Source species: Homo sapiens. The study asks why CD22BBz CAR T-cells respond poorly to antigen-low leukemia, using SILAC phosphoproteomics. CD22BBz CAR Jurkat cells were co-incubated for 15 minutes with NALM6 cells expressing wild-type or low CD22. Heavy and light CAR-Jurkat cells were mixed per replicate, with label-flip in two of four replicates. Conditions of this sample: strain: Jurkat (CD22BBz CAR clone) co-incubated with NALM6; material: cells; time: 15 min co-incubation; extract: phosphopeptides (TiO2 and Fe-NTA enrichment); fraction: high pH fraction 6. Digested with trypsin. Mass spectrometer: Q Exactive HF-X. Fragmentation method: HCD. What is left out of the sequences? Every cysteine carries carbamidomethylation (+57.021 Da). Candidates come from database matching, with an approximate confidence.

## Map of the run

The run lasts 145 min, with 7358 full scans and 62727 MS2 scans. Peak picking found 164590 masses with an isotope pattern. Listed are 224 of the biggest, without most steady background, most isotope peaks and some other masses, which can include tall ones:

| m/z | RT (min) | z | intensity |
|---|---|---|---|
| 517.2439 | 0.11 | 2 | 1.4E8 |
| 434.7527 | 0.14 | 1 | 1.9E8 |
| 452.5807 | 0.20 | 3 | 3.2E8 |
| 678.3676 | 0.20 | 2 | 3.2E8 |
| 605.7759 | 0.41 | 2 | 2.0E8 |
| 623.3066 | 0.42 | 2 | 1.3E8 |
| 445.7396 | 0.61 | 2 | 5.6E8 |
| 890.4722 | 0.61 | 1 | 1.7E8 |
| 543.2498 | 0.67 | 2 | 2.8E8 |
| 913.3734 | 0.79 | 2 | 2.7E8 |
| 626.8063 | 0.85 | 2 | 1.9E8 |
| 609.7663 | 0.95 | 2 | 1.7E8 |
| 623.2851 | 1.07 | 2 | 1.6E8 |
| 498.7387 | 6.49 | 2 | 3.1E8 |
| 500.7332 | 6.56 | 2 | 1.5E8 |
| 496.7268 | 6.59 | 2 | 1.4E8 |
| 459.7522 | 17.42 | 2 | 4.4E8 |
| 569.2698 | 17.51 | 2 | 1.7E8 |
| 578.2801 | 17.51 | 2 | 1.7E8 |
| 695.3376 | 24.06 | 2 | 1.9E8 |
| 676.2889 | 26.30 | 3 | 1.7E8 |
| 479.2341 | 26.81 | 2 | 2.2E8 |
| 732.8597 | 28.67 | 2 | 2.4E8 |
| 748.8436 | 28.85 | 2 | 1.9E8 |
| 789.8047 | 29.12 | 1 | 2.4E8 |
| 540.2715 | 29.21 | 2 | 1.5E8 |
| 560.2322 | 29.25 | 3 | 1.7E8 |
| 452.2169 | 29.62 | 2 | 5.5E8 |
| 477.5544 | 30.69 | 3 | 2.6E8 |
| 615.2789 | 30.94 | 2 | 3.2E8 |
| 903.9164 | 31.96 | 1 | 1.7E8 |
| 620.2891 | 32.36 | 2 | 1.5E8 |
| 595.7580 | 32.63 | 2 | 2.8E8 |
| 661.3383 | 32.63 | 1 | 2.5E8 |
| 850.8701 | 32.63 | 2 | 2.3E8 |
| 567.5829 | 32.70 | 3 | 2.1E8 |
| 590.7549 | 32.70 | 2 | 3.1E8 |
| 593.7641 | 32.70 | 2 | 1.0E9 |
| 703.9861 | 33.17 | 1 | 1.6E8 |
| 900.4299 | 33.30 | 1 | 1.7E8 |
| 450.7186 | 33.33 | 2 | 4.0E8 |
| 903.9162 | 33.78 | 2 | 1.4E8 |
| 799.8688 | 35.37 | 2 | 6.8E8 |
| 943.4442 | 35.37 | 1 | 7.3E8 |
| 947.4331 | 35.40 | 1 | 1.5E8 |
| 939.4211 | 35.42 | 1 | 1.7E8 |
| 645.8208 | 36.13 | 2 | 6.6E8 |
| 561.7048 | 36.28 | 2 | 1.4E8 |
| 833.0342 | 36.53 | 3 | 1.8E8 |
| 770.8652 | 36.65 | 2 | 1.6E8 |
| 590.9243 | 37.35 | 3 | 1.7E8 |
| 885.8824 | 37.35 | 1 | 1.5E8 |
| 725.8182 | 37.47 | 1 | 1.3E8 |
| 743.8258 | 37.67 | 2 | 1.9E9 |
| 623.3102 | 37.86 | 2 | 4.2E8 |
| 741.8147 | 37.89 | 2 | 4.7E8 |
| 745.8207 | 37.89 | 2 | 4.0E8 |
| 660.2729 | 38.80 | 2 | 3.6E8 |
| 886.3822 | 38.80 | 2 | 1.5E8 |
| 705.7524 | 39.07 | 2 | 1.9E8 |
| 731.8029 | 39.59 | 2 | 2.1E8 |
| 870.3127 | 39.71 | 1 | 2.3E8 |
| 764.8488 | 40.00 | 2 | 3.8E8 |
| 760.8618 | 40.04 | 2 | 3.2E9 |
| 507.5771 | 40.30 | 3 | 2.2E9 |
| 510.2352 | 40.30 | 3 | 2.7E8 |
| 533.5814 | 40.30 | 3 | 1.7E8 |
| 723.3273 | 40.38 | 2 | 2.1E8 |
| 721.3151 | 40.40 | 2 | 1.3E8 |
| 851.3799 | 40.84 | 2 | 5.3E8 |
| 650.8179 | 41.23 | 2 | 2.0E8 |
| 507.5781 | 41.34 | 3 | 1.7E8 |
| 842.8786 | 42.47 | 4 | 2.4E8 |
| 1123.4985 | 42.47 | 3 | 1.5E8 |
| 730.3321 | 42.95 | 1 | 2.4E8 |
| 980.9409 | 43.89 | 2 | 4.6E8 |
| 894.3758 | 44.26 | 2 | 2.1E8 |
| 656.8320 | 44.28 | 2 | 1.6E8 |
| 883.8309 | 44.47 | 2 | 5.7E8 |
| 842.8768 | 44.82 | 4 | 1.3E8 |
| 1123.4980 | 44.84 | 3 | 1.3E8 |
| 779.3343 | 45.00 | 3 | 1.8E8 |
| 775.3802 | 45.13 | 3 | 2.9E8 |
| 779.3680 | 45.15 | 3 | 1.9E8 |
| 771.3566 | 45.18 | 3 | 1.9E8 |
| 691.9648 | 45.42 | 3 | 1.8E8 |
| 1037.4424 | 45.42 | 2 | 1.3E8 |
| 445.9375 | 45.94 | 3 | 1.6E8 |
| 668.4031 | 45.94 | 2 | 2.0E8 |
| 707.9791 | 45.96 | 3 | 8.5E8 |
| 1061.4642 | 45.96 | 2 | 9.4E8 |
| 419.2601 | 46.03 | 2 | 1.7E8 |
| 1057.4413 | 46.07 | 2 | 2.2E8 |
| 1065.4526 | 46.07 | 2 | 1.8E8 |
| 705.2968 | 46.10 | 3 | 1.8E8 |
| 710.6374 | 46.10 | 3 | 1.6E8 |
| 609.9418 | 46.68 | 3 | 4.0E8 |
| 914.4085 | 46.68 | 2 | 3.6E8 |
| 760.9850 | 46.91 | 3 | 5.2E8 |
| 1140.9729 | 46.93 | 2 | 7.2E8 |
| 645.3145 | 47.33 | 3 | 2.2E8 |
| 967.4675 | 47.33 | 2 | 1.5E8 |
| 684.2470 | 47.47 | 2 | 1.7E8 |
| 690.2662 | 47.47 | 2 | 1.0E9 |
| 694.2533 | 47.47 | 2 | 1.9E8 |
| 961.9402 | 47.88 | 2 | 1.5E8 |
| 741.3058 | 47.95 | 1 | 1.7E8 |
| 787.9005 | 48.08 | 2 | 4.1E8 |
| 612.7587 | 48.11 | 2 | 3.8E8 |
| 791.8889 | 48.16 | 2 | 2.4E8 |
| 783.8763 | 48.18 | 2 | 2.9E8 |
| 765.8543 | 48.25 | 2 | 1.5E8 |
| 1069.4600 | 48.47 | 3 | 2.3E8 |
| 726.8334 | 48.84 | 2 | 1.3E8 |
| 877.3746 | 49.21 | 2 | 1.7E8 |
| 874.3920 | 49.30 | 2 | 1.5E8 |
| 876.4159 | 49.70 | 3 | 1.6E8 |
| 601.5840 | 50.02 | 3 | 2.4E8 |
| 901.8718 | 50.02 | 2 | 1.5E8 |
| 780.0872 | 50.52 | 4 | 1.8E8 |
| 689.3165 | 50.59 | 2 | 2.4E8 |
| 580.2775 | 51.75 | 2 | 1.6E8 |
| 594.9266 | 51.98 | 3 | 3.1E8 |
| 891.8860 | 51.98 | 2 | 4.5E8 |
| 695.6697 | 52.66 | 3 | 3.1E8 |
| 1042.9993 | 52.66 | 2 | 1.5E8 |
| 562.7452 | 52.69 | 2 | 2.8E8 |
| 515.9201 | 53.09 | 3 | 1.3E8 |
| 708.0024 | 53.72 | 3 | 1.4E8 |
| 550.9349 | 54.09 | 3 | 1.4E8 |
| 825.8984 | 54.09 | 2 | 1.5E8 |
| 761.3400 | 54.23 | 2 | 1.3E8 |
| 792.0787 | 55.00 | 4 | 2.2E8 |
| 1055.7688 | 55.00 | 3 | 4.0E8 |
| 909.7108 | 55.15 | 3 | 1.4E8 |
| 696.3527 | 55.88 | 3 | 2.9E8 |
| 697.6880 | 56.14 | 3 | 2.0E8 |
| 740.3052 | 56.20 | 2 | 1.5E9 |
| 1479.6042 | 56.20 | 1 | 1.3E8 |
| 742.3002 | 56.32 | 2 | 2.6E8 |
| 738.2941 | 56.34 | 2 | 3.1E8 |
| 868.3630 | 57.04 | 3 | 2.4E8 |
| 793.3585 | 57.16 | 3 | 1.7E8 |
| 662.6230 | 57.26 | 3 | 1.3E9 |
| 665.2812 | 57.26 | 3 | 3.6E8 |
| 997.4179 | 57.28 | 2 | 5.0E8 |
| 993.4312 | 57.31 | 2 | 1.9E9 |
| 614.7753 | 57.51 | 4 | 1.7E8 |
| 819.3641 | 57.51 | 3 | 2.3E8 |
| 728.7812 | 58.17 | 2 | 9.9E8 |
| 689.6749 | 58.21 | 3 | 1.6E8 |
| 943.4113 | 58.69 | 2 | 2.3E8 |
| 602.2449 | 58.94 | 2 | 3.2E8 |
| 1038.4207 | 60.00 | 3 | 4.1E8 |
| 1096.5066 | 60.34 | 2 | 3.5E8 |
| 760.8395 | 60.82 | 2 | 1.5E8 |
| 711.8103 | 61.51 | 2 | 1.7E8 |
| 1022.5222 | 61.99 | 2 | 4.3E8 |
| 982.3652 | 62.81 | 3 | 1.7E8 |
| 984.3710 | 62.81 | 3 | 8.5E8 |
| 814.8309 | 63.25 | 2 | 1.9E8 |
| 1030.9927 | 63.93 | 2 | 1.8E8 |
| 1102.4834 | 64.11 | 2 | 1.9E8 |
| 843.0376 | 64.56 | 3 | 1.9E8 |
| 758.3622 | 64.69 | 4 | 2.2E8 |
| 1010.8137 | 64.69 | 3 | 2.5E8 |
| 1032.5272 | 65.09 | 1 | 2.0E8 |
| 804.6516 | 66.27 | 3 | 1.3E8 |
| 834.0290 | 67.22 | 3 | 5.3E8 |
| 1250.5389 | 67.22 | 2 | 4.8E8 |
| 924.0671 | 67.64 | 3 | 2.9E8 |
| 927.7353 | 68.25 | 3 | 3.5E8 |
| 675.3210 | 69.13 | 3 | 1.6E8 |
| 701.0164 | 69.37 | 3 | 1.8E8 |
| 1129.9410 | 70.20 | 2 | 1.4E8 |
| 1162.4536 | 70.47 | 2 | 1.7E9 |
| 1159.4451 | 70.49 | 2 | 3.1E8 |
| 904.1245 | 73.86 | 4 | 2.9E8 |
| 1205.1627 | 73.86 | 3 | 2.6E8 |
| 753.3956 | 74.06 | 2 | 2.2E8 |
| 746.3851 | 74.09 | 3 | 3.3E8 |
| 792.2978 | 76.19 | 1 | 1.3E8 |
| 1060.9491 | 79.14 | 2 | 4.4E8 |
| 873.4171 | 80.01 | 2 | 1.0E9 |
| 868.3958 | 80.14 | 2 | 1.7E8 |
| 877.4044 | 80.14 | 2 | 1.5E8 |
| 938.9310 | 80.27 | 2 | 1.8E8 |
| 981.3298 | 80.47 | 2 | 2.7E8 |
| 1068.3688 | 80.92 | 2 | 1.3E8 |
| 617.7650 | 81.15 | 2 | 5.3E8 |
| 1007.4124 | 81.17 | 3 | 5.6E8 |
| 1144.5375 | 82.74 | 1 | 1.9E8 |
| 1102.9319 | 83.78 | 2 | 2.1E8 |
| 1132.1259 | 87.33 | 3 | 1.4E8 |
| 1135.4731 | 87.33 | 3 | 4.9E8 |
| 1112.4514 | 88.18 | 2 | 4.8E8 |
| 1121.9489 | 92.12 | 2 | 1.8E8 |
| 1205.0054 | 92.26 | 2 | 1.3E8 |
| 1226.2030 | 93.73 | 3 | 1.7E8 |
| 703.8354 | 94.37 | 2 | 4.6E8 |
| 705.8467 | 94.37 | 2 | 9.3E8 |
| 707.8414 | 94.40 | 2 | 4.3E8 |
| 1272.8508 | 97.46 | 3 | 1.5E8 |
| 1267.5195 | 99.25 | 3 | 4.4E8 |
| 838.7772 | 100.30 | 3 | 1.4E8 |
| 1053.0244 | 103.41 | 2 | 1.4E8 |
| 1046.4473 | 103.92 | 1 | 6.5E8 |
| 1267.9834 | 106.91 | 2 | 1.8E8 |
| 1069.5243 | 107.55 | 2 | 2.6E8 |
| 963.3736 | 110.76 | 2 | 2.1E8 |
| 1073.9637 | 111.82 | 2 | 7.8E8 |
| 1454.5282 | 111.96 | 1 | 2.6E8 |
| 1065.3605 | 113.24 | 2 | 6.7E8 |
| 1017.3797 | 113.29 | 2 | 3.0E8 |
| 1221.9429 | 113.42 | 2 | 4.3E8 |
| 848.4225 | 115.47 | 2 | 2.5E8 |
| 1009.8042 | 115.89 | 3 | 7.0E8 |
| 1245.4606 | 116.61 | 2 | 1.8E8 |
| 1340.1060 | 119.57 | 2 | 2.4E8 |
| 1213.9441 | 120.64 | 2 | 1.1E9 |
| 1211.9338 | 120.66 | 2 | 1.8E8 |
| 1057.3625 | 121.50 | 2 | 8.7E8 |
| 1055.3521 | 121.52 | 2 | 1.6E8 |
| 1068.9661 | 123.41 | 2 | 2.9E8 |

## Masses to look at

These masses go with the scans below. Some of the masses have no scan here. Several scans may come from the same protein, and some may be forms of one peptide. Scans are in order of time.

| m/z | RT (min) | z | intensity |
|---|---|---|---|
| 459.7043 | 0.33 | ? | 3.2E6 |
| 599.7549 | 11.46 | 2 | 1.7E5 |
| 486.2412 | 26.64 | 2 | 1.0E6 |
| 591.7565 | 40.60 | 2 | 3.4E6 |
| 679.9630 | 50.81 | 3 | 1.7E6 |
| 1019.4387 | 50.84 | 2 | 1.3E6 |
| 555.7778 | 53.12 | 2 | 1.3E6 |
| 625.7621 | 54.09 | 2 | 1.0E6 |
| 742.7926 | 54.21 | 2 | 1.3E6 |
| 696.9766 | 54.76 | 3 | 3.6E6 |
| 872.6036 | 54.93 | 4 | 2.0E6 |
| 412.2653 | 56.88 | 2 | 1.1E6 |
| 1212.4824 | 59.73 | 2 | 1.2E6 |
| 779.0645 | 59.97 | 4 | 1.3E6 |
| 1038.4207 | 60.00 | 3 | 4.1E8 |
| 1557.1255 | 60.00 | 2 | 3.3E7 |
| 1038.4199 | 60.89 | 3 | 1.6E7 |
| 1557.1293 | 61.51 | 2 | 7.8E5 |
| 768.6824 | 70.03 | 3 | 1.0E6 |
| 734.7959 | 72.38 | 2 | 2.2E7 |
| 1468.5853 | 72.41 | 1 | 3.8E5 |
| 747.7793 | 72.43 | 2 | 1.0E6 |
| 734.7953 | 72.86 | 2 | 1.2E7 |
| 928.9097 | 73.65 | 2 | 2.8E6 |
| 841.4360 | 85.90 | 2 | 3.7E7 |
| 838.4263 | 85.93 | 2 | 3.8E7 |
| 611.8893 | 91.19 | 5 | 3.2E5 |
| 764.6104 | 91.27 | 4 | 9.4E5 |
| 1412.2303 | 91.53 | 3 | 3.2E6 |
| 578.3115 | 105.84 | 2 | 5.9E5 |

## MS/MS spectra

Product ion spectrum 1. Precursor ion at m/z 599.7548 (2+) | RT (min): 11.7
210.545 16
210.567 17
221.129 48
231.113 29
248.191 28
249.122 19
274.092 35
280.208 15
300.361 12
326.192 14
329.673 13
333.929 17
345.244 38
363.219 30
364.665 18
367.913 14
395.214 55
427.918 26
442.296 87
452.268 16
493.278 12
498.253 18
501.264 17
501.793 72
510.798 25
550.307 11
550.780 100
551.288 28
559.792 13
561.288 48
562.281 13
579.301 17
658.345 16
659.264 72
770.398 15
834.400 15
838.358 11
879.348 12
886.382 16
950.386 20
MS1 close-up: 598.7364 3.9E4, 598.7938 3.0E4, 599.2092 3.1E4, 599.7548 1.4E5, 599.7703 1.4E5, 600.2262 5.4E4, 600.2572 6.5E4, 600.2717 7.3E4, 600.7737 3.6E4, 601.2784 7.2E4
Candidate: FTAT(+79.97)M(+15.99)STPDK(+4.03) (55%) or FTATM(+15.99)ST(+79.97)PDK(+4.03) (10%) or FTATM(+15.99)S(+79.97)TPDK(+4.03) (10%)
The site of the modification is ambiguous.
Source protein: Protein lin-9 homolog (LIN9, Q5TKA1), if the peptide is right
Interpreted peaks for the first candidate:
221.129 a2
363.219 y3
231.113 b2-H2O
950.386 y8
249.122 b2
886.382 y8-CH4SO
879.348 y7

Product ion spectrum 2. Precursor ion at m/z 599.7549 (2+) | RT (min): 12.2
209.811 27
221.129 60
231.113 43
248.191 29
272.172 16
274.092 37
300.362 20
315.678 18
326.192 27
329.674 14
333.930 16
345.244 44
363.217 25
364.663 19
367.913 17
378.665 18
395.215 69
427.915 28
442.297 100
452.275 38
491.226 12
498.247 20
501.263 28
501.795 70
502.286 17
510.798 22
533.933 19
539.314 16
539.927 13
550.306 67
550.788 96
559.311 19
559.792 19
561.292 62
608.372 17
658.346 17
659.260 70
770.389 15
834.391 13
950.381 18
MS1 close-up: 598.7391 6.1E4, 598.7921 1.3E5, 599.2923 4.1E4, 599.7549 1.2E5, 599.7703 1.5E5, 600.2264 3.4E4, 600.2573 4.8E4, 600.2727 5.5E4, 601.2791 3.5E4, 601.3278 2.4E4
Candidate: FTAT(+79.97)M(+15.99)STPDK(+4.03) (15%) or FTATM(+15.99)S(+79.97)TPDK(+4.03) (10%) or FTATM(+15.99)ST(+79.97)PDK(+4.03) (10%)
The site of the modification is ambiguous.
Source protein: Protein lin-9 homolog (LIN9, Q5TKA1), if the peptide is right
Interpreted peaks for the first candidate:
221.129 a2
231.113 b2-H2O
363.217 y3
950.381 y8

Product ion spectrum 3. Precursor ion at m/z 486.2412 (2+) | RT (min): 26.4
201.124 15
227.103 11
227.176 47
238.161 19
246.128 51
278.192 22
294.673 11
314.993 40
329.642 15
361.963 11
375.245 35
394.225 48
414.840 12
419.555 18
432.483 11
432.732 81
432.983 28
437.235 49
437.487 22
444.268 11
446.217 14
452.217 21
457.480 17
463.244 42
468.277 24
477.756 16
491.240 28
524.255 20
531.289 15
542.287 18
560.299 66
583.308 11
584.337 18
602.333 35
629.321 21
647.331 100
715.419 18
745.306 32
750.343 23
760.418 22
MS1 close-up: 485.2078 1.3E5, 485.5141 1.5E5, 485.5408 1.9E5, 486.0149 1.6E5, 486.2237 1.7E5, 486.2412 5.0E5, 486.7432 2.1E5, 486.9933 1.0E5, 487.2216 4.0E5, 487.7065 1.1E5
Candidate: LLSPS(+79.97)NEK(+4.03) (95%)
Source protein: Ubiquitin carboxyl-terminal hydrolase 10 (USP10, Q14694)
Interpreted peaks:
647.331 y6-H3PO4
560.299 y5-H3PO4
394.225 y3
227.176 b2
463.244 y4-H3PO4
745.306 y6
760.418 y7-H3PO4
329.642 y5(2+)

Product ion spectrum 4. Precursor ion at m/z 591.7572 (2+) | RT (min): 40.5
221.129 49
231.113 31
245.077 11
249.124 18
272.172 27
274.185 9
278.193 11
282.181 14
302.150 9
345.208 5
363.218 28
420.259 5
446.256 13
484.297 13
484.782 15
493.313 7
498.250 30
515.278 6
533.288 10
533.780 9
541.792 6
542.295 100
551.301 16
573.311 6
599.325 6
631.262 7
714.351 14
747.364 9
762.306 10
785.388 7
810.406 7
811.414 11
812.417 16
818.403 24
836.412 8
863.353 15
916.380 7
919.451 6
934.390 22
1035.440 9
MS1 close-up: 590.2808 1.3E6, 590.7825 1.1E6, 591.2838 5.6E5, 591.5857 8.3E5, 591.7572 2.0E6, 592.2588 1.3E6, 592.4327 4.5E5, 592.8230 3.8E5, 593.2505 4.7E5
Candidate: FTATMST(+79.97)PDK(+4.03) (85%) or FTATMS(+79.97)TPDK(+4.03) (10%)
The site of the modification is ambiguous.
Source protein: Protein lin-9 homolog (LIN9, Q5TKA1)
Interpreted peaks for the first candidate:
221.129 a2
231.113 b2-H2O
363.218 y3
934.390 y8
249.124 b2
863.353 y7
446.256 y4-H3PO4
533.288 y5-H3PO4
762.306 y6
302.150 b3-H2O
1035.440 y9
836.412 y8-H3PO4
631.262 y5
916.380 y8-H2O
345.208 y3-H2O

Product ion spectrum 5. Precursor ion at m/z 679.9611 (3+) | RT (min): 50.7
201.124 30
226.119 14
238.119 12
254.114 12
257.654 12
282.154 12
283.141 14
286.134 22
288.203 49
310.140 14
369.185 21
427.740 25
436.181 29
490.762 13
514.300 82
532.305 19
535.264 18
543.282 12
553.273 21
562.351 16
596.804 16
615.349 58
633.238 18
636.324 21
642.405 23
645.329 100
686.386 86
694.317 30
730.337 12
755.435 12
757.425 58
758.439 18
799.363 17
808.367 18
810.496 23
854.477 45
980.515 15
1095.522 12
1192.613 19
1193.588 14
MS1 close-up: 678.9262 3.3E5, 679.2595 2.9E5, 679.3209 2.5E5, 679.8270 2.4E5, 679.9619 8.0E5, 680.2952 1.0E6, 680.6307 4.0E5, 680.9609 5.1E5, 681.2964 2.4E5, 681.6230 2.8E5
Candidate: GNKS(+79.97)PSPPDGS(+79.97)PAATPEIR (80%) or GNKSPS(+79.97)PPDGS(+79.97)PAATPEIR (20%)
The site of the modification is ambiguous.
Source protein: Myc box-dependent-interacting protein 1 (BIN1, O00499)
Interpreted peaks for the first candidate:
645.329 y13-H3PO4(2+)
686.386 y6
514.300 y4
615.349 y5
757.425 y7
288.203 y2
854.477 y8
694.317 y13(2+)
427.740 y8(2+)
369.185 b4-H3PO4
553.273 b6-H3PO4
633.238 b6-H2O
596.804 y12-H3PO4(2+)
980.515 y10-H3PO4
310.140 internal PPD
283.141 b3-NH3
490.762 y10-H3PO4(2+)
282.154 b3-H2O
257.654 y4(2+)

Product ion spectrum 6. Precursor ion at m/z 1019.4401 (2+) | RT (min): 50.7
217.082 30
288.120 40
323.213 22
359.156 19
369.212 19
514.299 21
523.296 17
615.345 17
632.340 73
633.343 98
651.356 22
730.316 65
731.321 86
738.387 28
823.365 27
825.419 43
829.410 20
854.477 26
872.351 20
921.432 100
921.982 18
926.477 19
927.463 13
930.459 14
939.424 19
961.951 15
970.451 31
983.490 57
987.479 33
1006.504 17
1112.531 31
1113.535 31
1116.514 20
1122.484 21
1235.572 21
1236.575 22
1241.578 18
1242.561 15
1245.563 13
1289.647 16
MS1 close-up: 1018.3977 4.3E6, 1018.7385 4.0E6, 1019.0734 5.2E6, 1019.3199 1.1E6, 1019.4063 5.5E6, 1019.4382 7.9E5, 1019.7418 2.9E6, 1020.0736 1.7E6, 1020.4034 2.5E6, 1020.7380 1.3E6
Candidate: GNKS(+79.97)PSPPDGS(+79.97)PAATPEIR (40%) or GNKS(+79.97)PS(+79.97)PPDGSPAATPEIR (15%)
The site of the modification is ambiguous.
Source protein: Myc box-dependent-interacting protein 1 (BIN1, O00499), if the peptide is right
Interpreted peaks for the first candidate:
970.451 precursor-H3PO4(2+)
854.477 y8
514.299 y4
615.345 y5
1289.647 y13-H3PO4

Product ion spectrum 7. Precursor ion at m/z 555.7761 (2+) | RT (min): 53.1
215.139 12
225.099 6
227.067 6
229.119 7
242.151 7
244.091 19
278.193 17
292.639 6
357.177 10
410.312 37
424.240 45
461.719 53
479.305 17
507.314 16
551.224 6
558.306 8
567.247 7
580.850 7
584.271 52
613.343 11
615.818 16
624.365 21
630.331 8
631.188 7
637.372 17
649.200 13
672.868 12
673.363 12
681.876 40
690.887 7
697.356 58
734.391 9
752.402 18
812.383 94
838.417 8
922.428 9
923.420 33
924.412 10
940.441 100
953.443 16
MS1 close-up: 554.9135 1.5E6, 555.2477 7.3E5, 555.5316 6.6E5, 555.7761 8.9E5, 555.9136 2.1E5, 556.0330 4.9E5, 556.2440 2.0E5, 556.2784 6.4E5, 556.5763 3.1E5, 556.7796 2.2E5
Candidate: AVQDLCGWR(+6.02) (99%)
Source protein: Protein RCC2 (RCC2, Q9P258)
Interpreted peaks:
940.441 y7
812.383 y6
697.356 y5
461.719 y7-H2O(2+)
584.271 y4
424.240 y3
923.420 y7-NH3
244.091 internal QD
357.177 internal QDL
922.428 y7-H2O
229.119 internal DL
567.247 y4-NH3
292.639 y4(2+)

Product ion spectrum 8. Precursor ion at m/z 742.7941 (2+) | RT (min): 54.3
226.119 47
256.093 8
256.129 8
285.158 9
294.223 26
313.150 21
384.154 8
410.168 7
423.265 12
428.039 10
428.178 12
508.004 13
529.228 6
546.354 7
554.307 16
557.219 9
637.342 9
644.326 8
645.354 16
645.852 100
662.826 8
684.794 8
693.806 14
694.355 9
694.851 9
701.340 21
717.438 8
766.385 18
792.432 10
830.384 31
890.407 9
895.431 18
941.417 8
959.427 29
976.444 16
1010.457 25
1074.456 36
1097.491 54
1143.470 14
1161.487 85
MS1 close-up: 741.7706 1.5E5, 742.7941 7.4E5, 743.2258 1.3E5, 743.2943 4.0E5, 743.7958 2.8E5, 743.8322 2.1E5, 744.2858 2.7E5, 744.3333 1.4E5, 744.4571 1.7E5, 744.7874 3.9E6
Candidate: GS(+79.97)VSDEEM(+15.99)MELR(+6.02) (95%)
Source protein: Plastin-2 (LCP1, P13796)
Interpreted peaks:
1161.487 y9
1097.491 y9-CH4SO
226.119 b3-H3PO4
1074.456 y8
830.384 y6
959.427 y7
294.223 y2
1010.457 y8-CH4SO
701.340 y5
313.150 b4-H3PO4
766.385 y6-CH4SO
895.431 y7-CH4SO
554.307 y4
693.806 precursor-H3PO4(2+)
1143.470 y9-H2O
428.178 b5-H3PO4
423.265 y3
637.342 y5-CH4SO
557.219 b6-H3PO4
941.417 y7-H2O

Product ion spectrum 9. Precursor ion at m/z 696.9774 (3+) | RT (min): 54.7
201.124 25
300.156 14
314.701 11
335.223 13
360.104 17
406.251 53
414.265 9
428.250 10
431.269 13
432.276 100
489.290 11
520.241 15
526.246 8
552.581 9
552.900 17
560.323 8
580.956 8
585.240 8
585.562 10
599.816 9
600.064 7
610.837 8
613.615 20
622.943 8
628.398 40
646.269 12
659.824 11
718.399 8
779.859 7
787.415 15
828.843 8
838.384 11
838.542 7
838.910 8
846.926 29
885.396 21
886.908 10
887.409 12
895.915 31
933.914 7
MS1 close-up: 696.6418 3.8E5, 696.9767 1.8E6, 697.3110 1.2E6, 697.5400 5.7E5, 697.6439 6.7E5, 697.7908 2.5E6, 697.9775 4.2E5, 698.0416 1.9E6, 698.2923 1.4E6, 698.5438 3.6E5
Candidate: SIDDEITEAK(+4.03)S(+79.97)GTAT(+79.97)PQR(+6.02) (80%) or SIDDEITEAK(+4.03)SGT(+79.97)AT(+79.97)PQR(+6.02) (5%)
The site of the modification is ambiguous.
Source protein: 5'-AMP-activated protein kinase catalytic subunit alpha-1 (PRKAA1, Q13131)
Interpreted peaks for the first candidate:
406.251 y3
895.915 y16-H3PO4(2+)
201.124 b2
885.396 b8-H2O
360.104 internal DDE
659.824 y12-H3PO4(2+)
838.384 y15-H3PO4(2+)
489.290 y4-H3PO4
560.323 y5-H3PO4
718.399 y7-H3PO4

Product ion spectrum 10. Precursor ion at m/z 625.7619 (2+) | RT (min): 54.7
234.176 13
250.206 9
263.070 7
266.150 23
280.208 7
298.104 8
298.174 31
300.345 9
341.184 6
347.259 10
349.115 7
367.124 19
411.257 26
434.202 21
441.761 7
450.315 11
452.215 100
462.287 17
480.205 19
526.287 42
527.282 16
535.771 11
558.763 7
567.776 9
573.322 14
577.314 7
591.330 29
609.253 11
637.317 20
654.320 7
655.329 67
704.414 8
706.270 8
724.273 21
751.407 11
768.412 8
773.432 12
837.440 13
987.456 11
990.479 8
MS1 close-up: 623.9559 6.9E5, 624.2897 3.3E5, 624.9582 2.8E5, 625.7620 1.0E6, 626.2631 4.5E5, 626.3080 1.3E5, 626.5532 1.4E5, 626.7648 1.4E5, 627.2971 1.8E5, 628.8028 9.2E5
Candidate: EGES(+79.97)LEDLM(+15.99)K(+4.03) (99%)
Source protein: Plastin-2 (LCP1, P13796)
Interpreted peaks:
655.329 y5
526.287 y4
298.174 y2
591.330 y5-CH4SO
411.257 y3
637.317 y5-H2O
462.287 y4-CH4SO
837.440 y7-H3PO4
234.176 y2-CH4SO
347.259 y3-CH4SO
298.104 b3-H2O
704.414 y6-CH4SO
768.412 y6

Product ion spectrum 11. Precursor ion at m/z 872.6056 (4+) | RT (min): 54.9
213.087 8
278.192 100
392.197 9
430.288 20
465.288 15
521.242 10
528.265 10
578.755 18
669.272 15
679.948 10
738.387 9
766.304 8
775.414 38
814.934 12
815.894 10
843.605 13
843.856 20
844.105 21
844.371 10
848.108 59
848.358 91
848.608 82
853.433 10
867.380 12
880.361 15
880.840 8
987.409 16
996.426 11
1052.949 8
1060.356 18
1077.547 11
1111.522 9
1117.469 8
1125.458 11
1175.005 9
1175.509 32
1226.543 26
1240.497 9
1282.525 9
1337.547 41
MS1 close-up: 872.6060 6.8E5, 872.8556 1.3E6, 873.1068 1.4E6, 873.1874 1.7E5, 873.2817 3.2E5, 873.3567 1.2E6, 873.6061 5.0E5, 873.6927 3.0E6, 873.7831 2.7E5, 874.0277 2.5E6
Candidate: R(+6.02)EDK(+4.03)EDEEDEEDDDVS(+79.97)HVDEEDCLGVQR(+6.02) (90%)
Source protein: Peroxisomal membrane protein PEX14 (PEX14, O75381)
Interpreted peaks:
848.358 precursor-H3PO4(4+) iso1
848.608 precursor-H3PO4(4+) iso2
848.108 precursor-H3PO4(4+)
1226.543 y10
578.755 b9(2+)
465.288 y4
815.894 y14-H3PO4(2+)
521.242 b8(2+)
853.433 y7
392.197 b6(2+)
1111.522 y9
1052.949 y18-H3PO4(2+)
1117.469 y19-H3PO4(2+)

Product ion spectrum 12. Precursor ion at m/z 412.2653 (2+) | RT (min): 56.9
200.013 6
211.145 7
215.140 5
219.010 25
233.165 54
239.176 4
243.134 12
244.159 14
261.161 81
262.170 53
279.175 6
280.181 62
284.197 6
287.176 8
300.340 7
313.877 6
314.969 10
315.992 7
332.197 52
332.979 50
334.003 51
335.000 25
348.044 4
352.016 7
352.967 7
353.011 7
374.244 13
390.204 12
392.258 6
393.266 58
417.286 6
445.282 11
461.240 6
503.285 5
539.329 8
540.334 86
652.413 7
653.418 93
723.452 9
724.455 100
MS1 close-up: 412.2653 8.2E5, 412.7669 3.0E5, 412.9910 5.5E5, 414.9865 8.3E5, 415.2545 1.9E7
Candidate: VAIFIEK(+4.03) (99%)
Source protein: Protein RCC2 (RCC2, Q9P258)
Interpreted peaks:
724.455 y6
653.418 y5
540.334 y4
261.161 internal IF
280.181 y2
393.266 y3
233.165 internal IF-CO
262.170 y2-H2O
332.197 internal AIF
374.244 internal IFI
390.204 internal FIE
243.134 internal IE
445.282 internal AIFI
284.197 b3
215.140 internal IE-CO
503.285 internal IFIE

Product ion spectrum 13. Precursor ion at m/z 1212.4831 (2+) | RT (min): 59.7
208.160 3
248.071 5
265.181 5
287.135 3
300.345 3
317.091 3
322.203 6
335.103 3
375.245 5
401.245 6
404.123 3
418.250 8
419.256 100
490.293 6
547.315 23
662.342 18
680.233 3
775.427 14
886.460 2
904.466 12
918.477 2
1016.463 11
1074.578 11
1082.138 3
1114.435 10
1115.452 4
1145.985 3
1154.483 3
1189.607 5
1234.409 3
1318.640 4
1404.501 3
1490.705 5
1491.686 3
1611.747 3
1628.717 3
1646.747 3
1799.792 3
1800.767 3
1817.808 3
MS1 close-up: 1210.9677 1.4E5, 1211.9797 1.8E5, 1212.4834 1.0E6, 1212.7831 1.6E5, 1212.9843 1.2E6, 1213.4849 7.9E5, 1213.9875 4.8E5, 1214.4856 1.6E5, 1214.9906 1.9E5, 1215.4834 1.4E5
Candidate: CSSSSGGGSS(+79.97)GDEDGLELDGAPGGGK(+4.03) (50%) or CSSSSGGGS(+79.97)SGDEDGLELDGAPGGGK(+4.03) (45%)
The site of the modification is ambiguous.
Source protein: Protein RCC2 (RCC2, Q9P258)
Interpreted peaks for the first candidate:
419.256 y5
547.315 y7
662.342 y8
775.427 y9
904.466 y10
1074.578 y12
490.293 y6
322.203 y4
1189.607 y13
248.071 b2
1490.705 y16
265.181 y3
1318.640 y14
317.091 b3-H2O
335.103 b3
1646.747 y18-H3PO4
404.123 b4-H2O
208.160 y2
1817.808 y21-H3PO4
680.233 b8
886.460 y10-H2O

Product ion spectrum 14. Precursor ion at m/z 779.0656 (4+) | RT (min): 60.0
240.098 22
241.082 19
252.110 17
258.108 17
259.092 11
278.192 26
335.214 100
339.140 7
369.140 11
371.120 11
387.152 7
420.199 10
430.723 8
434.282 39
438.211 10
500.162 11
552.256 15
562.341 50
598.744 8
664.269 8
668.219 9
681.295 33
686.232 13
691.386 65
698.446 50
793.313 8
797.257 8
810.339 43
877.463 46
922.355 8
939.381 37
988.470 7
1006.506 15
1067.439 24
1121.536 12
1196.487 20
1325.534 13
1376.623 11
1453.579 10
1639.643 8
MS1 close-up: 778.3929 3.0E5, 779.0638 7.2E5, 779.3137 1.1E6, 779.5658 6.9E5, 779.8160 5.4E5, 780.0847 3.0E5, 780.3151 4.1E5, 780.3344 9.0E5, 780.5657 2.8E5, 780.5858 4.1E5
Candidate: NHSVNEEEQEEQGEGS(+79.97)EDEWEQVGPR(+6.02) (99%)
Source protein: Ubiquitin carboxyl-terminal hydrolase 10 (USP10, Q14694)
Interpreted peaks:
335.214 y3
691.386 y6
562.341 y5
877.463 y7
810.339 b7
434.282 y4
939.381 b8
681.295 b6
278.192 y2
1067.439 b9
240.098 internal EQ-H2O
1196.487 b10
241.082 internal EE-H2O
258.108 internal EQ
252.110 b2
552.256 b5
1006.506 y8
1325.534 b11
1121.536 y9
1376.623 y12-H3PO4
259.092 internal EE
369.140 internal EEQ-H2O
438.211 b4
420.199 b4-H2O
1453.579 b12
430.723 y7-NH3(2+)
1639.643 b14
598.744 b10(2+)
922.355 b8-NH3
664.269 b6-NH3
793.313 b7-NH3
339.140 b3
387.152 internal EEQ

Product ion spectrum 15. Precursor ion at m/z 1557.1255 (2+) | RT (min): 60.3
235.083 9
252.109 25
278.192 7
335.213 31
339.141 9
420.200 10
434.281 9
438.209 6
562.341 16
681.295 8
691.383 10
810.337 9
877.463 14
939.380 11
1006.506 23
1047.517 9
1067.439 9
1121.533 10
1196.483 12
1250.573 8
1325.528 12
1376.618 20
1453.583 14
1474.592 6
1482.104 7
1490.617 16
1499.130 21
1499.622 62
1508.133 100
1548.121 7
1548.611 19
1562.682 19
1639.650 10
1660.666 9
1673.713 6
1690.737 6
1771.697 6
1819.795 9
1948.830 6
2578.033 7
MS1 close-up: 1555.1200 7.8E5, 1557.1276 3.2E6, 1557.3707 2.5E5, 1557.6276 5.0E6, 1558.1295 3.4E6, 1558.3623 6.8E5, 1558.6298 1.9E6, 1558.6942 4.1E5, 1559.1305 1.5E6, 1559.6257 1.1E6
Same neutral mass as scan 14, at another charge and at about the same time. Shared peaks include scan 14's y2, y3, y4, y5, y6, y7, y8 and y9.
Candidate: NHSVNEEEQEEQGEGS(+79.97)EDEWEQVGPR(+6.02) (99%)
Source protein: Ubiquitin carboxyl-terminal hydrolase 10 (USP10, Q14694)
Interpreted peaks:
1508.133 precursor-H3PO4(2+)
335.213 y3
252.109 b2
1006.506 y8
1376.618 y12-H3PO4
1548.611 precursor-NH3(2+)
1562.682 y14-H3PO4
562.341 y5
877.463 y7
1453.583 b12
1196.483 b10
1325.528 b11
939.380 b8
691.383 y6
1121.533 y9
1639.650 b14
420.200 b4-H2O
1660.666 y14
1067.439 b9
339.141 b3
1819.795 y16-H3PO4
434.281 y4
810.337 b7
235.083 b2-NH3
681.295 b6
1250.573 y10
2578.033 y22-H3PO4
278.192 y2
1548.121 precursor-H2O(2+)
438.209 b4
1948.830 y17-H3PO4
1690.737 y15-H3PO4
1771.697 y15-NH3
1474.592 y12

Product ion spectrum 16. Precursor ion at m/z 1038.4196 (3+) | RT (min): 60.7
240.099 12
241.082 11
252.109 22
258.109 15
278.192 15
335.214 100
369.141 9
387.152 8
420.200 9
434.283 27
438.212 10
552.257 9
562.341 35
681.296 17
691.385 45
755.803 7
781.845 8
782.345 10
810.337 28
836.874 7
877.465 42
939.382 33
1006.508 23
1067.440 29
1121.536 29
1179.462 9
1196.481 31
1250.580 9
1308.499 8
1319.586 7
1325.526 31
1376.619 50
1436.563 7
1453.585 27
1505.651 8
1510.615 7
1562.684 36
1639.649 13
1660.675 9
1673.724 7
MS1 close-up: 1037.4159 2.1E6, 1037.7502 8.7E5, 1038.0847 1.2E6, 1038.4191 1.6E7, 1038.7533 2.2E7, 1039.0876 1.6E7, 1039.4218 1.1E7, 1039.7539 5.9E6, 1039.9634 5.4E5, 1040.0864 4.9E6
Same neutral mass as scan 15, in a different charge state and at about the same time. Recurring here: scan 15's y4, y5, y6, y7, y8, y9, y10 and y14.
Candidate: NHSVNEEEQEEQGEGS(+79.97)EDEWEQVGPR(+6.02) (99%)
Source protein: Ubiquitin carboxyl-terminal hydrolase 10 (USP10, Q14694)
Interpreted peaks:
335.214 y3
1376.619 y12-H3PO4
691.385 y6
877.465 y7
1562.684 y14-H3PO4
562.341 y5
939.382 b8
1325.526 b11
1196.481 b10
1121.536 y9
1067.440 b9
810.337 b7
434.283 y4
1453.585 b12
1006.508 y8
252.109 b2
681.296 b6
278.192 y2
258.109 internal EQ
1639.649 b14
240.099 internal EQ-H2O
438.212 b4
782.345 a7
369.141 internal EEQ-H2O
1250.580 y10
420.200 b4-H2O
552.257 b5
1179.462 b10-NH3
1660.675 y14
781.845 y14-H3PO4(2+)
1505.651 y13-H3PO4
1308.499 b11-NH3
387.152 internal EEQ
1436.563 b12-NH3
755.803 b13(2+)
1510.615 b13

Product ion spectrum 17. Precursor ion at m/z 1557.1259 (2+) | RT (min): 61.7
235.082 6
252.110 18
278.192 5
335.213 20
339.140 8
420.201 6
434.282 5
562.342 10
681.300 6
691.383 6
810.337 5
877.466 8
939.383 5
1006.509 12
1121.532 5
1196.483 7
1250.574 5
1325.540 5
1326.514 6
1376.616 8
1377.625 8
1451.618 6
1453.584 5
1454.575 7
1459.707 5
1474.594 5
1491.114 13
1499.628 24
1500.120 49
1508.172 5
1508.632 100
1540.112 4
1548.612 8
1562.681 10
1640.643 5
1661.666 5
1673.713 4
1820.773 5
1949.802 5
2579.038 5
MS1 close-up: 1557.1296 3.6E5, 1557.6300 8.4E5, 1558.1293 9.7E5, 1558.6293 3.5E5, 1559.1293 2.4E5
The same neutral mass as scan 16, in a different charge state. Recurring here: that scan's y3, y4, y5, y6, y7, y8, y9 and y10.
Candidate: NHSVNEEEQEEQGEGS(+79.97)EDEWEQVGPR(+6.02) (99%)
Source protein: Ubiquitin carboxyl-terminal hydrolase 10 (USP10, Q14694)
Interpreted peaks:
335.213 y3
252.110 b2
1006.509 y8
562.342 y5
1562.681 y14-H3PO4
877.466 y7
339.140 b3
1377.625 y12-H3PO4 iso1
1548.612 precursor-NH3(2+)
1376.616 y12-H3PO4
1196.483 b10
420.201 b4-H2O
691.383 y6
681.300 b6
235.082 b2-NH3
278.192 y2
810.337 b7
434.282 y4
1453.584 b12
939.383 b8
1121.532 y9
1250.574 y10
1474.594 y12

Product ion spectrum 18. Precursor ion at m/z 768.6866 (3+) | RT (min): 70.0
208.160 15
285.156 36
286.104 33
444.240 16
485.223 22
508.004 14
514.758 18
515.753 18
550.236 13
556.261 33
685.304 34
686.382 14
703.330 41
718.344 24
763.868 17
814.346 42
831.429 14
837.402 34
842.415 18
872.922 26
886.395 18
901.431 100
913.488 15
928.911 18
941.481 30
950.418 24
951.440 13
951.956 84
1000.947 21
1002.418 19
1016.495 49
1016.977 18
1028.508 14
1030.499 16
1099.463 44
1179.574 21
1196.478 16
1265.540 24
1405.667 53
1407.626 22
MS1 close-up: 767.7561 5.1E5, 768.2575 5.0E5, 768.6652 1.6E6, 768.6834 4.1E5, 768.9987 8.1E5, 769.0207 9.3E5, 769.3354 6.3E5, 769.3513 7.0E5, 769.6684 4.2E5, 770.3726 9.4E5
Candidate: GNLYSFGCPEYGQLGHNSDGK(+4.03) (90%)
Source protein: Protein RCC2 (RCC2, Q9P258)
Interpreted peaks:
1405.667 y13
1016.495 y10
703.330 y13(2+)
285.156 b3
941.481 y9-H2O
718.344 y7
1179.574 y11
928.911 y17(2+)
208.160 y2
831.429 y8

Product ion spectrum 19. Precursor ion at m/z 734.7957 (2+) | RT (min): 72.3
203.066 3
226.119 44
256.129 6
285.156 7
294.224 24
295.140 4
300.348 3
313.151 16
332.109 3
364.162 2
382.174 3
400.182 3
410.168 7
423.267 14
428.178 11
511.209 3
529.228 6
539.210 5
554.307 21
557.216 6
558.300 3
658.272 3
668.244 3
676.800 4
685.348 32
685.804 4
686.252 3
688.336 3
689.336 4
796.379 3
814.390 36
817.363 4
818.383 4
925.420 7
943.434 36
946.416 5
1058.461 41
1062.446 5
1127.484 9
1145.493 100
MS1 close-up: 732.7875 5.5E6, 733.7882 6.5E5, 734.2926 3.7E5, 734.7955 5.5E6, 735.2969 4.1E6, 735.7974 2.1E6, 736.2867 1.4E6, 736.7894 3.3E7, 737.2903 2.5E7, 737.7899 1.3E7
Compared with scan 8, the neutral mass is about 16.00 Da lighter. The peaks in common include scan 8's y2, y3 and y4. Moved by the same mass: that scan's y5 to 685.348, y6 to 814.390, y7 to 943.434, y8 to 1058.461, y9 to 1145.493.
Candidate: GS(+79.97)VSDEEMMELR(+6.02) (99%)
Source protein: Plastin-2 (LCP1, P13796)
Interpreted peaks:
1145.493 y9
226.119 b3-H3PO4
1058.461 y8
814.390 y6
943.434 y7
685.348 y5
294.224 y2
554.307 y4
313.151 b4-H3PO4
423.267 y3
428.178 b5-H3PO4
1127.484 y9-H2O
925.420 y7-H2O
557.216 b6-H3PO4
685.804 precursor-H3PO4(2+)
203.066 internal SD
796.379 y6-H2O
332.109 internal SDE

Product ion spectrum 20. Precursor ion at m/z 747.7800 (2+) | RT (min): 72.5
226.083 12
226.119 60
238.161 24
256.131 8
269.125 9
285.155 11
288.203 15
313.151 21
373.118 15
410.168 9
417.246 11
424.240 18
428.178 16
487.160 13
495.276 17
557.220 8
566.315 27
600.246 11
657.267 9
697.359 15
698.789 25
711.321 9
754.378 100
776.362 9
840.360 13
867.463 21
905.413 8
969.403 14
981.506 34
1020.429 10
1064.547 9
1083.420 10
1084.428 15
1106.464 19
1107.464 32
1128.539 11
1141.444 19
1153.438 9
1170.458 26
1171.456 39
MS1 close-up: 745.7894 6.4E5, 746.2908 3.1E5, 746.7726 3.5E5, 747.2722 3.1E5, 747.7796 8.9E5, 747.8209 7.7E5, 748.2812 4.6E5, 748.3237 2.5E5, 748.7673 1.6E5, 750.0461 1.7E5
Compared with scan 8, this peptide measures about 9.97 Da heavier. Shifted by that mass: scan 8's y5 to 711.321, y6 to 840.360, y7 to 969.403, y8 to 1084.428, y9 to 1171.456.
Candidate: GS(+79.97)VSDEEM(+15.99)M(+15.99)ELR (95%)
Source protein: Plastin-2 (LCP1, P13796)
Interpreted peaks:
226.119 b3-H3PO4
1171.456 y9
1107.464 y9-CH4SO
698.789 precursor-H3PO4(2+)
313.151 b4-H3PO4
428.178 b5-H3PO4
288.203 y2
1084.428 y8
969.403 y7
840.360 y6
417.246 y3
1020.429 y8-CH4SO
711.321 y5
776.362 y6-CH4SO
557.220 b6-H3PO4

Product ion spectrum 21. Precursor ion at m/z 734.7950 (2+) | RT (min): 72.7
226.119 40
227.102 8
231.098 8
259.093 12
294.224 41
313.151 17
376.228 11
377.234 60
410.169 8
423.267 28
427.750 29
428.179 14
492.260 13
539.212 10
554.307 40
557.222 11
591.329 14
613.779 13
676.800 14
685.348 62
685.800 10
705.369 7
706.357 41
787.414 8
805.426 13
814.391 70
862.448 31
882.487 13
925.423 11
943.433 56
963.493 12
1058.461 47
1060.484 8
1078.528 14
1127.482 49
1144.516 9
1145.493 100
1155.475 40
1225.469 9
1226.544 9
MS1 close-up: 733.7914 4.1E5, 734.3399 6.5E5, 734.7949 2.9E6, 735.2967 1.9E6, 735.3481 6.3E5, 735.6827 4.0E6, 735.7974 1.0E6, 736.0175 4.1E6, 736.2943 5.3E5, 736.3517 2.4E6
Same precursor as scan 19 and at about the same time. A modification may sit on another residue here, which would move the fragments between the two sites. Recurring here: that scan's y2, y3, y4, y5, y6, y7 and y8.
Candidate: GSVS(+79.97)DEEMMELR(+6.02) (75%) or GS(+79.97)VSDEEMMELR(+6.02) (20%)
The site of the modification is ambiguous.
Source protein: Plastin-2 (LCP1, P13796)
Interpreted peaks for the first candidate:
814.391 y6
685.348 y5
943.433 y7
1127.482 y9-H3PO4
1058.461 y8
294.224 y2
226.119 b3-H2O
554.307 y4
423.267 y3
313.151 b4-H3PO4
428.179 b5-H3PO4
613.779 y10-H3PO4(2+)
259.093 internal EE
557.222 b6-H3PO4
925.423 y7-H2O
685.800 precursor-H3PO4(2+)
1226.544 y10-H3PO4
1225.469 y9
231.098 internal EE-CO

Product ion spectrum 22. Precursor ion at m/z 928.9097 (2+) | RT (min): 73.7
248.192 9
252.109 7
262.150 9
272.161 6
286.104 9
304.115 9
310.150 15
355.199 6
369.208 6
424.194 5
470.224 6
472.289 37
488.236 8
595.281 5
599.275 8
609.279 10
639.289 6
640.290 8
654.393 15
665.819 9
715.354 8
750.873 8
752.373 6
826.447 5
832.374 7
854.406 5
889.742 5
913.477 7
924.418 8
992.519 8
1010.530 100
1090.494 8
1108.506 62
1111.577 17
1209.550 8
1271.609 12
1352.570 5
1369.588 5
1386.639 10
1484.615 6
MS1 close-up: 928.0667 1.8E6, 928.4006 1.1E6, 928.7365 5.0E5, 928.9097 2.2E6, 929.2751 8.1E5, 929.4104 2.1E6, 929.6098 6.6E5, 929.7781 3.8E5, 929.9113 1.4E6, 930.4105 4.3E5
Candidate: ALSTDCTPSGDLS(+79.97)PLSR (99%)
Source protein: Arf-GAP with GTPase, ANK repeat and PH domain-containing protein 2 (AGAP2, Q99490)
Interpreted peaks:
1010.530 y10-H3PO4
1108.506 y10
472.289 y4
1111.577 y11-H3PO4
654.393 y6-H3PO4
1271.609 y12-H3PO4
1386.639 y13-H3PO4
286.104 internal STD-H2O
304.115 internal STD
262.150 y2
488.236 b5
1209.550 y11
1090.494 y10-H2O
924.418 y8
913.477 y9-H3PO4
355.199 b4-H2O
470.224 b5-H2O
639.289 y5
752.373 y6
1484.615 y13
272.161 b3
826.447 y8-H3PO4
1369.588 y12
1352.570 y12-NH3

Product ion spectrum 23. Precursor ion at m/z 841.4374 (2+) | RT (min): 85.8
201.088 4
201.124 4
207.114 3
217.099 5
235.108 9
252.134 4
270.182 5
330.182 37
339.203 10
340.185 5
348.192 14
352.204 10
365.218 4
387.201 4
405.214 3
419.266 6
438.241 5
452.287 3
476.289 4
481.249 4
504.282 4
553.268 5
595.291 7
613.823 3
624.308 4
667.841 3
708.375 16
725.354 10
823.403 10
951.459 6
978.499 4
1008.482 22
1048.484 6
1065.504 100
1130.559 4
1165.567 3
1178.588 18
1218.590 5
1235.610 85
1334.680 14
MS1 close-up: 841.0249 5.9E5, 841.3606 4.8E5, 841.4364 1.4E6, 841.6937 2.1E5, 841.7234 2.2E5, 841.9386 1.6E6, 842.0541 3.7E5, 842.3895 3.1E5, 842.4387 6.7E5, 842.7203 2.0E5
Candidate: FSLVGIGGQDLNEGNR(+6.02) (99%)
Source protein: Plastin-2 (LCP1, P13796)
Interpreted peaks:
1065.504 y10
1235.610 y12
330.182 b3-H2O
1008.482 y9
1178.588 y11
708.375 y6
1334.680 y13
348.192 b3
823.403 y7
352.204 y3
235.108 b2
595.291 y5
1048.484 y10-NH3
951.459 y8
217.099 b2-H2O
1218.590 y12-NH3
270.182 internal LVG
481.249 y4
504.282 b5
476.289 a5
201.124 internal SL
667.841 y13(2+)
207.114 a2

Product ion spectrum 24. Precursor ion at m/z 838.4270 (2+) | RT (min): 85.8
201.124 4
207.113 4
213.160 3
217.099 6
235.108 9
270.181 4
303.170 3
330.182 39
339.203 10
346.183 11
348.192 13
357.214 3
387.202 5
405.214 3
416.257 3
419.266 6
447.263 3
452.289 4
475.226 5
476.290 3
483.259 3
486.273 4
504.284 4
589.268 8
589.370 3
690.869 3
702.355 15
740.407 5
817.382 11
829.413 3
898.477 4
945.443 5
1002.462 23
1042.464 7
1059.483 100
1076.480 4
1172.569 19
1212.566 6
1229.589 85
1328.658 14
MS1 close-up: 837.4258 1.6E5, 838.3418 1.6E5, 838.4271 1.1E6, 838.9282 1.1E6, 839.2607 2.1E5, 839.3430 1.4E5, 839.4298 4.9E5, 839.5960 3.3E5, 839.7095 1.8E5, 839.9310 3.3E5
Relative to scan 23, this peptide measures about 6.02 Da lighter. Shared peaks include that scan's b2, b3 and b5. Shifted by that mass: that scan's y3 to 346.183, y4 to 475.226, y5 to 589.268, y6 to 702.355, y7 to 817.382.
Candidate: FSLVGIGGQDLNEGNR (99%)
Source protein: Plastin-2 (LCP1, P13796)
Interpreted peaks:
1059.483 y10
1229.589 y12
330.182 b3-H2O
1002.462 y9
1172.569 y11
702.355 y6
1328.658 y13
348.192 b3
346.183 y3
817.382 y7
235.108 b2
589.268 y5
1042.464 y10-NH3
419.266 a4
1212.566 y12-NH3
217.099 b2-H2O
945.443 y8
475.226 y4
270.181 internal LVG
486.273 b5-H2O
504.284 b5
201.124 internal SL
207.113 a2
476.290 a5
357.214 internal SLVG
447.263 b4
829.413 precursor-H2O(2+)
213.160 internal LV

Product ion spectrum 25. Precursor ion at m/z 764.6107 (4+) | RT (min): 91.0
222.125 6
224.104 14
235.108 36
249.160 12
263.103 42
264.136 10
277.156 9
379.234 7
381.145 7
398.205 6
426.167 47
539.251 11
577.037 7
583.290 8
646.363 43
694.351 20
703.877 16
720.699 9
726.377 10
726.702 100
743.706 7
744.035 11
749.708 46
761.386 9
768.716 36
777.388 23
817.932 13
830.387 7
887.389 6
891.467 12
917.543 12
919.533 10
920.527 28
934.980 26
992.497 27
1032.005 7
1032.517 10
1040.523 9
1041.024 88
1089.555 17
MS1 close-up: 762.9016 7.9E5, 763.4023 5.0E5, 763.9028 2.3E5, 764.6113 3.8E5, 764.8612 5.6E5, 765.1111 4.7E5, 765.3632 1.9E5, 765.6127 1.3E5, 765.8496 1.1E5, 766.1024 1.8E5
Candidate: DFYLATS(+79.97)PPDSFLDDHHLTR(+6.02)PHPER(+6.02) (85%) or DFYLAT(+79.97)SPPDSFLDDHHLTR(+6.02)PHPER(+6.02) (15%)
The site of the modification is ambiguous.
Source protein: 5'-AMP-activated protein kinase catalytic subunit alpha-1 (PRKAA1, Q13131)
Interpreted peaks for the first candidate:
726.702 y18(3+)
1041.024 y17(2+)
426.167 b3
646.363 y10(2+)
263.103 b2
235.108 a2
992.497 y16(2+)
934.980 y15(2+)
694.351 y17(3+)
1089.555 y18(2+)
703.877 y11(2+)
817.932 y13(2+)
249.160 internal YL-CO
891.467 y14(2+)
539.251 b4
264.136 y4-NH3(2+)
1032.517 y17-NH3(2+)
277.156 internal YL
761.386 y12(2+)

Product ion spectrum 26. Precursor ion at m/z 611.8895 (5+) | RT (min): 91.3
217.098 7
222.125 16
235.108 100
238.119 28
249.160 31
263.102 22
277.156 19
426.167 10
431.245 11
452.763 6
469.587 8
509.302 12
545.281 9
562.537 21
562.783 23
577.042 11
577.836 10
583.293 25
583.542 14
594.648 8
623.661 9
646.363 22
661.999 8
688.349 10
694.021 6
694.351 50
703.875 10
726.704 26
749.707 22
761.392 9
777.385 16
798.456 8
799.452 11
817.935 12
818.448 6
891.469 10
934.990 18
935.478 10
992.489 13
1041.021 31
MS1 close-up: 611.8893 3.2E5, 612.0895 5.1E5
The same neutral mass as scan 25, at another charge and at about the same time. Shared peaks include that scan's y12(2+), y13(2+), y14(2+), y15(2+), y16(2+), y17(2+), y17(3+) and y18(3+).
Candidate: DFYLATS(+79.97)PPDSFLDDHHLTR(+6.02)PHPER(+6.02) (85%) or DFYLAT(+79.97)SPPDSFLDDHHLTR(+6.02)PHPER(+6.02) (10%)
The site of the modification is ambiguous.
Source protein: 5'-AMP-activated protein kinase catalytic subunit alpha-1 (PRKAA1, Q13131)
Interpreted peaks for the first candidate:
235.108 a2
694.351 y17(3+)
1041.021 y17(2+)
249.160 internal YL-CO
726.704 y18(3+)
263.102 b2
646.363 y10(2+)
277.156 internal YL
934.990 y15(2+)
992.489 y16(2+)
817.935 y13(2+)
509.302 y8(2+)
431.245 y10(3+)
891.469 y14(2+)
703.875 y11(2+)
577.836 y9(2+)
426.167 b3
623.661 y15(3+)
761.392 y12(2+)
469.587 y11(3+)
661.999 y16(3+)
594.648 y14(3+)
452.763 y7(2+)

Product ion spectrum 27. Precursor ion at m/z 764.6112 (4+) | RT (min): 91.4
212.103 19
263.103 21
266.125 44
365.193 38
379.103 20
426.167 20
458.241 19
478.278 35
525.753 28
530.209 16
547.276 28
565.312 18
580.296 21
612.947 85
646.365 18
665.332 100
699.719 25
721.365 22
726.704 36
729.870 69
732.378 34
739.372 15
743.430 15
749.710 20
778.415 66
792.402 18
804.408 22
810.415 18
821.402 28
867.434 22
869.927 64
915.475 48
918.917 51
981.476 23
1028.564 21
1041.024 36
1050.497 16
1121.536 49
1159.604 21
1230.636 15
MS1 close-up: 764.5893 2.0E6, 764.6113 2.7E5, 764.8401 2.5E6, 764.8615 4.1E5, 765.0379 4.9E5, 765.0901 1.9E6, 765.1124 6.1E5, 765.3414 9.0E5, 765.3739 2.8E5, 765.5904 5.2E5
Candidate: DFYLATS(+79.97)PPDSFLDDHHLTR(+6.02)PHPER(+6.02) (45%) or DFYLAT(+79.97)SPPDSFLDDHHLTR(+6.02)PHPER(+6.02) (10%)
The site of the modification is ambiguous.
Source protein: 5'-AMP-activated protein kinase catalytic subunit alpha-1 (PRKAA1, Q13131), if the peptide is right
Interpreted peaks for the first candidate:
726.704 y18(3+)
1041.024 y17(2+)
263.103 b2
426.167 b3
646.365 y10(2+)

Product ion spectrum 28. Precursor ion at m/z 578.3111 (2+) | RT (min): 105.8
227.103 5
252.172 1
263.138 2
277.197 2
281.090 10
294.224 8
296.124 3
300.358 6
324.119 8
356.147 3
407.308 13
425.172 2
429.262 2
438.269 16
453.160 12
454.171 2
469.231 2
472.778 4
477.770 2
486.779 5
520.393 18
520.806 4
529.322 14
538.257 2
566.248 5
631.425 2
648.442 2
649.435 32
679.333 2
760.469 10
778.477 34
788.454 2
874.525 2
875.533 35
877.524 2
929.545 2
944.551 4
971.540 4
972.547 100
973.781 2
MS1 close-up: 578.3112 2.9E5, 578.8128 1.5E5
Candidate: LS(+79.97)PEELLLR(+6.02) (99%)
Source protein: Plastin-2 (LCP1, P13796) (or a close relative)
Interpreted peaks:
875.533 y7
778.477 y6
649.435 y5
520.393 y4
438.269 y7(2+)
529.322 precursor-H3PO4(2+)
407.308 y3
281.090 b2
760.469 y6-H2O
294.224 y2
227.103 internal PE
472.778 y8-H3PO4(2+)
944.551 y8-H3PO4
356.147 internal PEE
631.425 y5-H2O
538.257 b5-H3PO4
469.231 internal PEEL
277.197 y2-NH3
429.262 y7-H2O(2+)

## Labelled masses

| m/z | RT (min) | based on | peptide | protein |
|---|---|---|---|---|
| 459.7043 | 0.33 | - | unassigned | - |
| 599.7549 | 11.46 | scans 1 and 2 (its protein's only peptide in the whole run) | FTAT(+79.97)M(+15.99)STPDK(+4.03) (uncertain) | LIN9, if the peptide is right (rests on one peptide) |
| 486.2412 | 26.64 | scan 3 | LLSPS(+79.97)NEK(+4.03) | USP10 |
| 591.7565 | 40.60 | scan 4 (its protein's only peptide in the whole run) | FTATMST(+79.97)PDK(+4.03) (site uncertain) | LIN9 (rests on one peptide) |
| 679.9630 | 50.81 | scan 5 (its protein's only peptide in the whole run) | GNKS(+79.97)PSPPDGS(+79.97)PAATPEIR (site uncertain) | BIN1 (rests on one peptide) |
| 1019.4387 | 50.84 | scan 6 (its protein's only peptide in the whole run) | GNKS(+79.97)PSPPDGS(+79.97)PAATPEIR (only a guess) | BIN1, if the peptide is right (rests on one peptide) |
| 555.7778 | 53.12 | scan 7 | AVQDLCGWR(+6.02) | RCC2 |
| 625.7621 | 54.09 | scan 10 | EGES(+79.97)LEDLM(+15.99)K(+4.03) | LCP1 |
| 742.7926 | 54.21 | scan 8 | GS(+79.97)VSDEEM(+15.99)MELR(+6.02) | LCP1 |
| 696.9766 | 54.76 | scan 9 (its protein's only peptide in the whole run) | SIDDEITEAK(+4.03)S(+79.97)GTAT(+79.97)PQR(+6.02) (site uncertain) | PRKAA1 (rests on one peptide) |
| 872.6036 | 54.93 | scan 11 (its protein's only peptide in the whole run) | R(+6.02)EDK(+4.03)EDEEDEEDDDVS(+79.97)HVDEEDCLGVQR(+6.02) | PEX14 (rests on one peptide) |
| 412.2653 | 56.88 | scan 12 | VAIFIEK(+4.03) | RCC2 |
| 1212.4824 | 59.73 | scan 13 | CSSSSGGGSS(+79.97)GDEDGLELDGAPGGGK(+4.03) (site uncertain) | RCC2 |
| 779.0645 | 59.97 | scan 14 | NHSVNEEEQEEQGEGS(+79.97)EDEWEQVGPR(+6.02) | USP10 |
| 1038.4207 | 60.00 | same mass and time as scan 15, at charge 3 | NHSVNEEEQEEQGEGS(+79.97)EDEWEQVGPR(+6.02) | USP10 |
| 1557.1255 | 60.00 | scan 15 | NHSVNEEEQEEQGEGS(+79.97)EDEWEQVGPR(+6.02) | USP10 |
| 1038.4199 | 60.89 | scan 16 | NHSVNEEEQEEQGEGS(+79.97)EDEWEQVGPR(+6.02) | USP10 |
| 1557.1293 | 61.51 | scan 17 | NHSVNEEEQEEQGEGS(+79.97)EDEWEQVGPR(+6.02) | USP10 |
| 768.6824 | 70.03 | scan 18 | GNLYSFGCPEYGQLGHNSDGK(+4.03) | RCC2 |
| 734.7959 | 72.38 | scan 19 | GS(+79.97)VSDEEMMELR(+6.02) | LCP1 |
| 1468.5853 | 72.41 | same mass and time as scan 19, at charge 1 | GS(+79.97)VSDEEMMELR(+6.02) | LCP1 |
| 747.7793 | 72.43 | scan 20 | GS(+79.97)VSDEEM(+15.99)M(+15.99)ELR | LCP1 |
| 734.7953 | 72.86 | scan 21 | GSVS(+79.97)DEEMMELR(+6.02) (site uncertain) | LCP1 |
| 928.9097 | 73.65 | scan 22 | ALSTDCTPSGDLS(+79.97)PLSR | AGAP2 |
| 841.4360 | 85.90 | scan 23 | FSLVGIGGQDLNEGNR(+6.02) | LCP1 |
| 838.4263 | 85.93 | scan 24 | FSLVGIGGQDLNEGNR | LCP1 |
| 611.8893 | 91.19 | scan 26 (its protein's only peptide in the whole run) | DFYLATS(+79.97)PPDSFLDDHHLTR(+6.02)PHPER(+6.02) (site uncertain) | PRKAA1 (rests on one peptide) |
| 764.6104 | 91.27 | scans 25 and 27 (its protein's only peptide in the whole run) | DFYLATS(+79.97)PPDSFLDDHHLTR(+6.02)PHPER(+6.02) (site uncertain) | PRKAA1 (rests on one peptide) |
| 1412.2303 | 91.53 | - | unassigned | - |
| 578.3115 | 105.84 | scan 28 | LS(+79.97)PEELLLR(+6.02) | LCP1 (or a close relative) |

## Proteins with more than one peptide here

- Scans 3, 14, 15, 16 and 17: 2 peptides of Ubiquitin carboxyl-terminal hydrolase 10 (USP10, Q14694). These scans cover residues 545-552 and 561-586 of its 798 residues.
- Scans 7, 12, 13 and 18: 4 peptides of Protein RCC2 (RCC2, Q9P258). These scans cover residues 42-67, 273-293, 312-318 and 423-431 of its 522 residues.
- Scans 8, 10, 19, 20, 21, 23, 24 and 28: 4 peptides of Plastin-2 (LCP1, P13796). These scans cover residues 4-15, 254-272 and 473-488 of its 627 residues. 1 of the peptides could also come from a close relative.
- Scans 9, 25 and 26: 2 peptides of 5'-AMP-activated protein kinase catalytic subunit alpha-1 (PRKAA1, Q13131). These scans cover residues 350-374 and 476-493 of its 559 residues. Scan 27 may belong here too.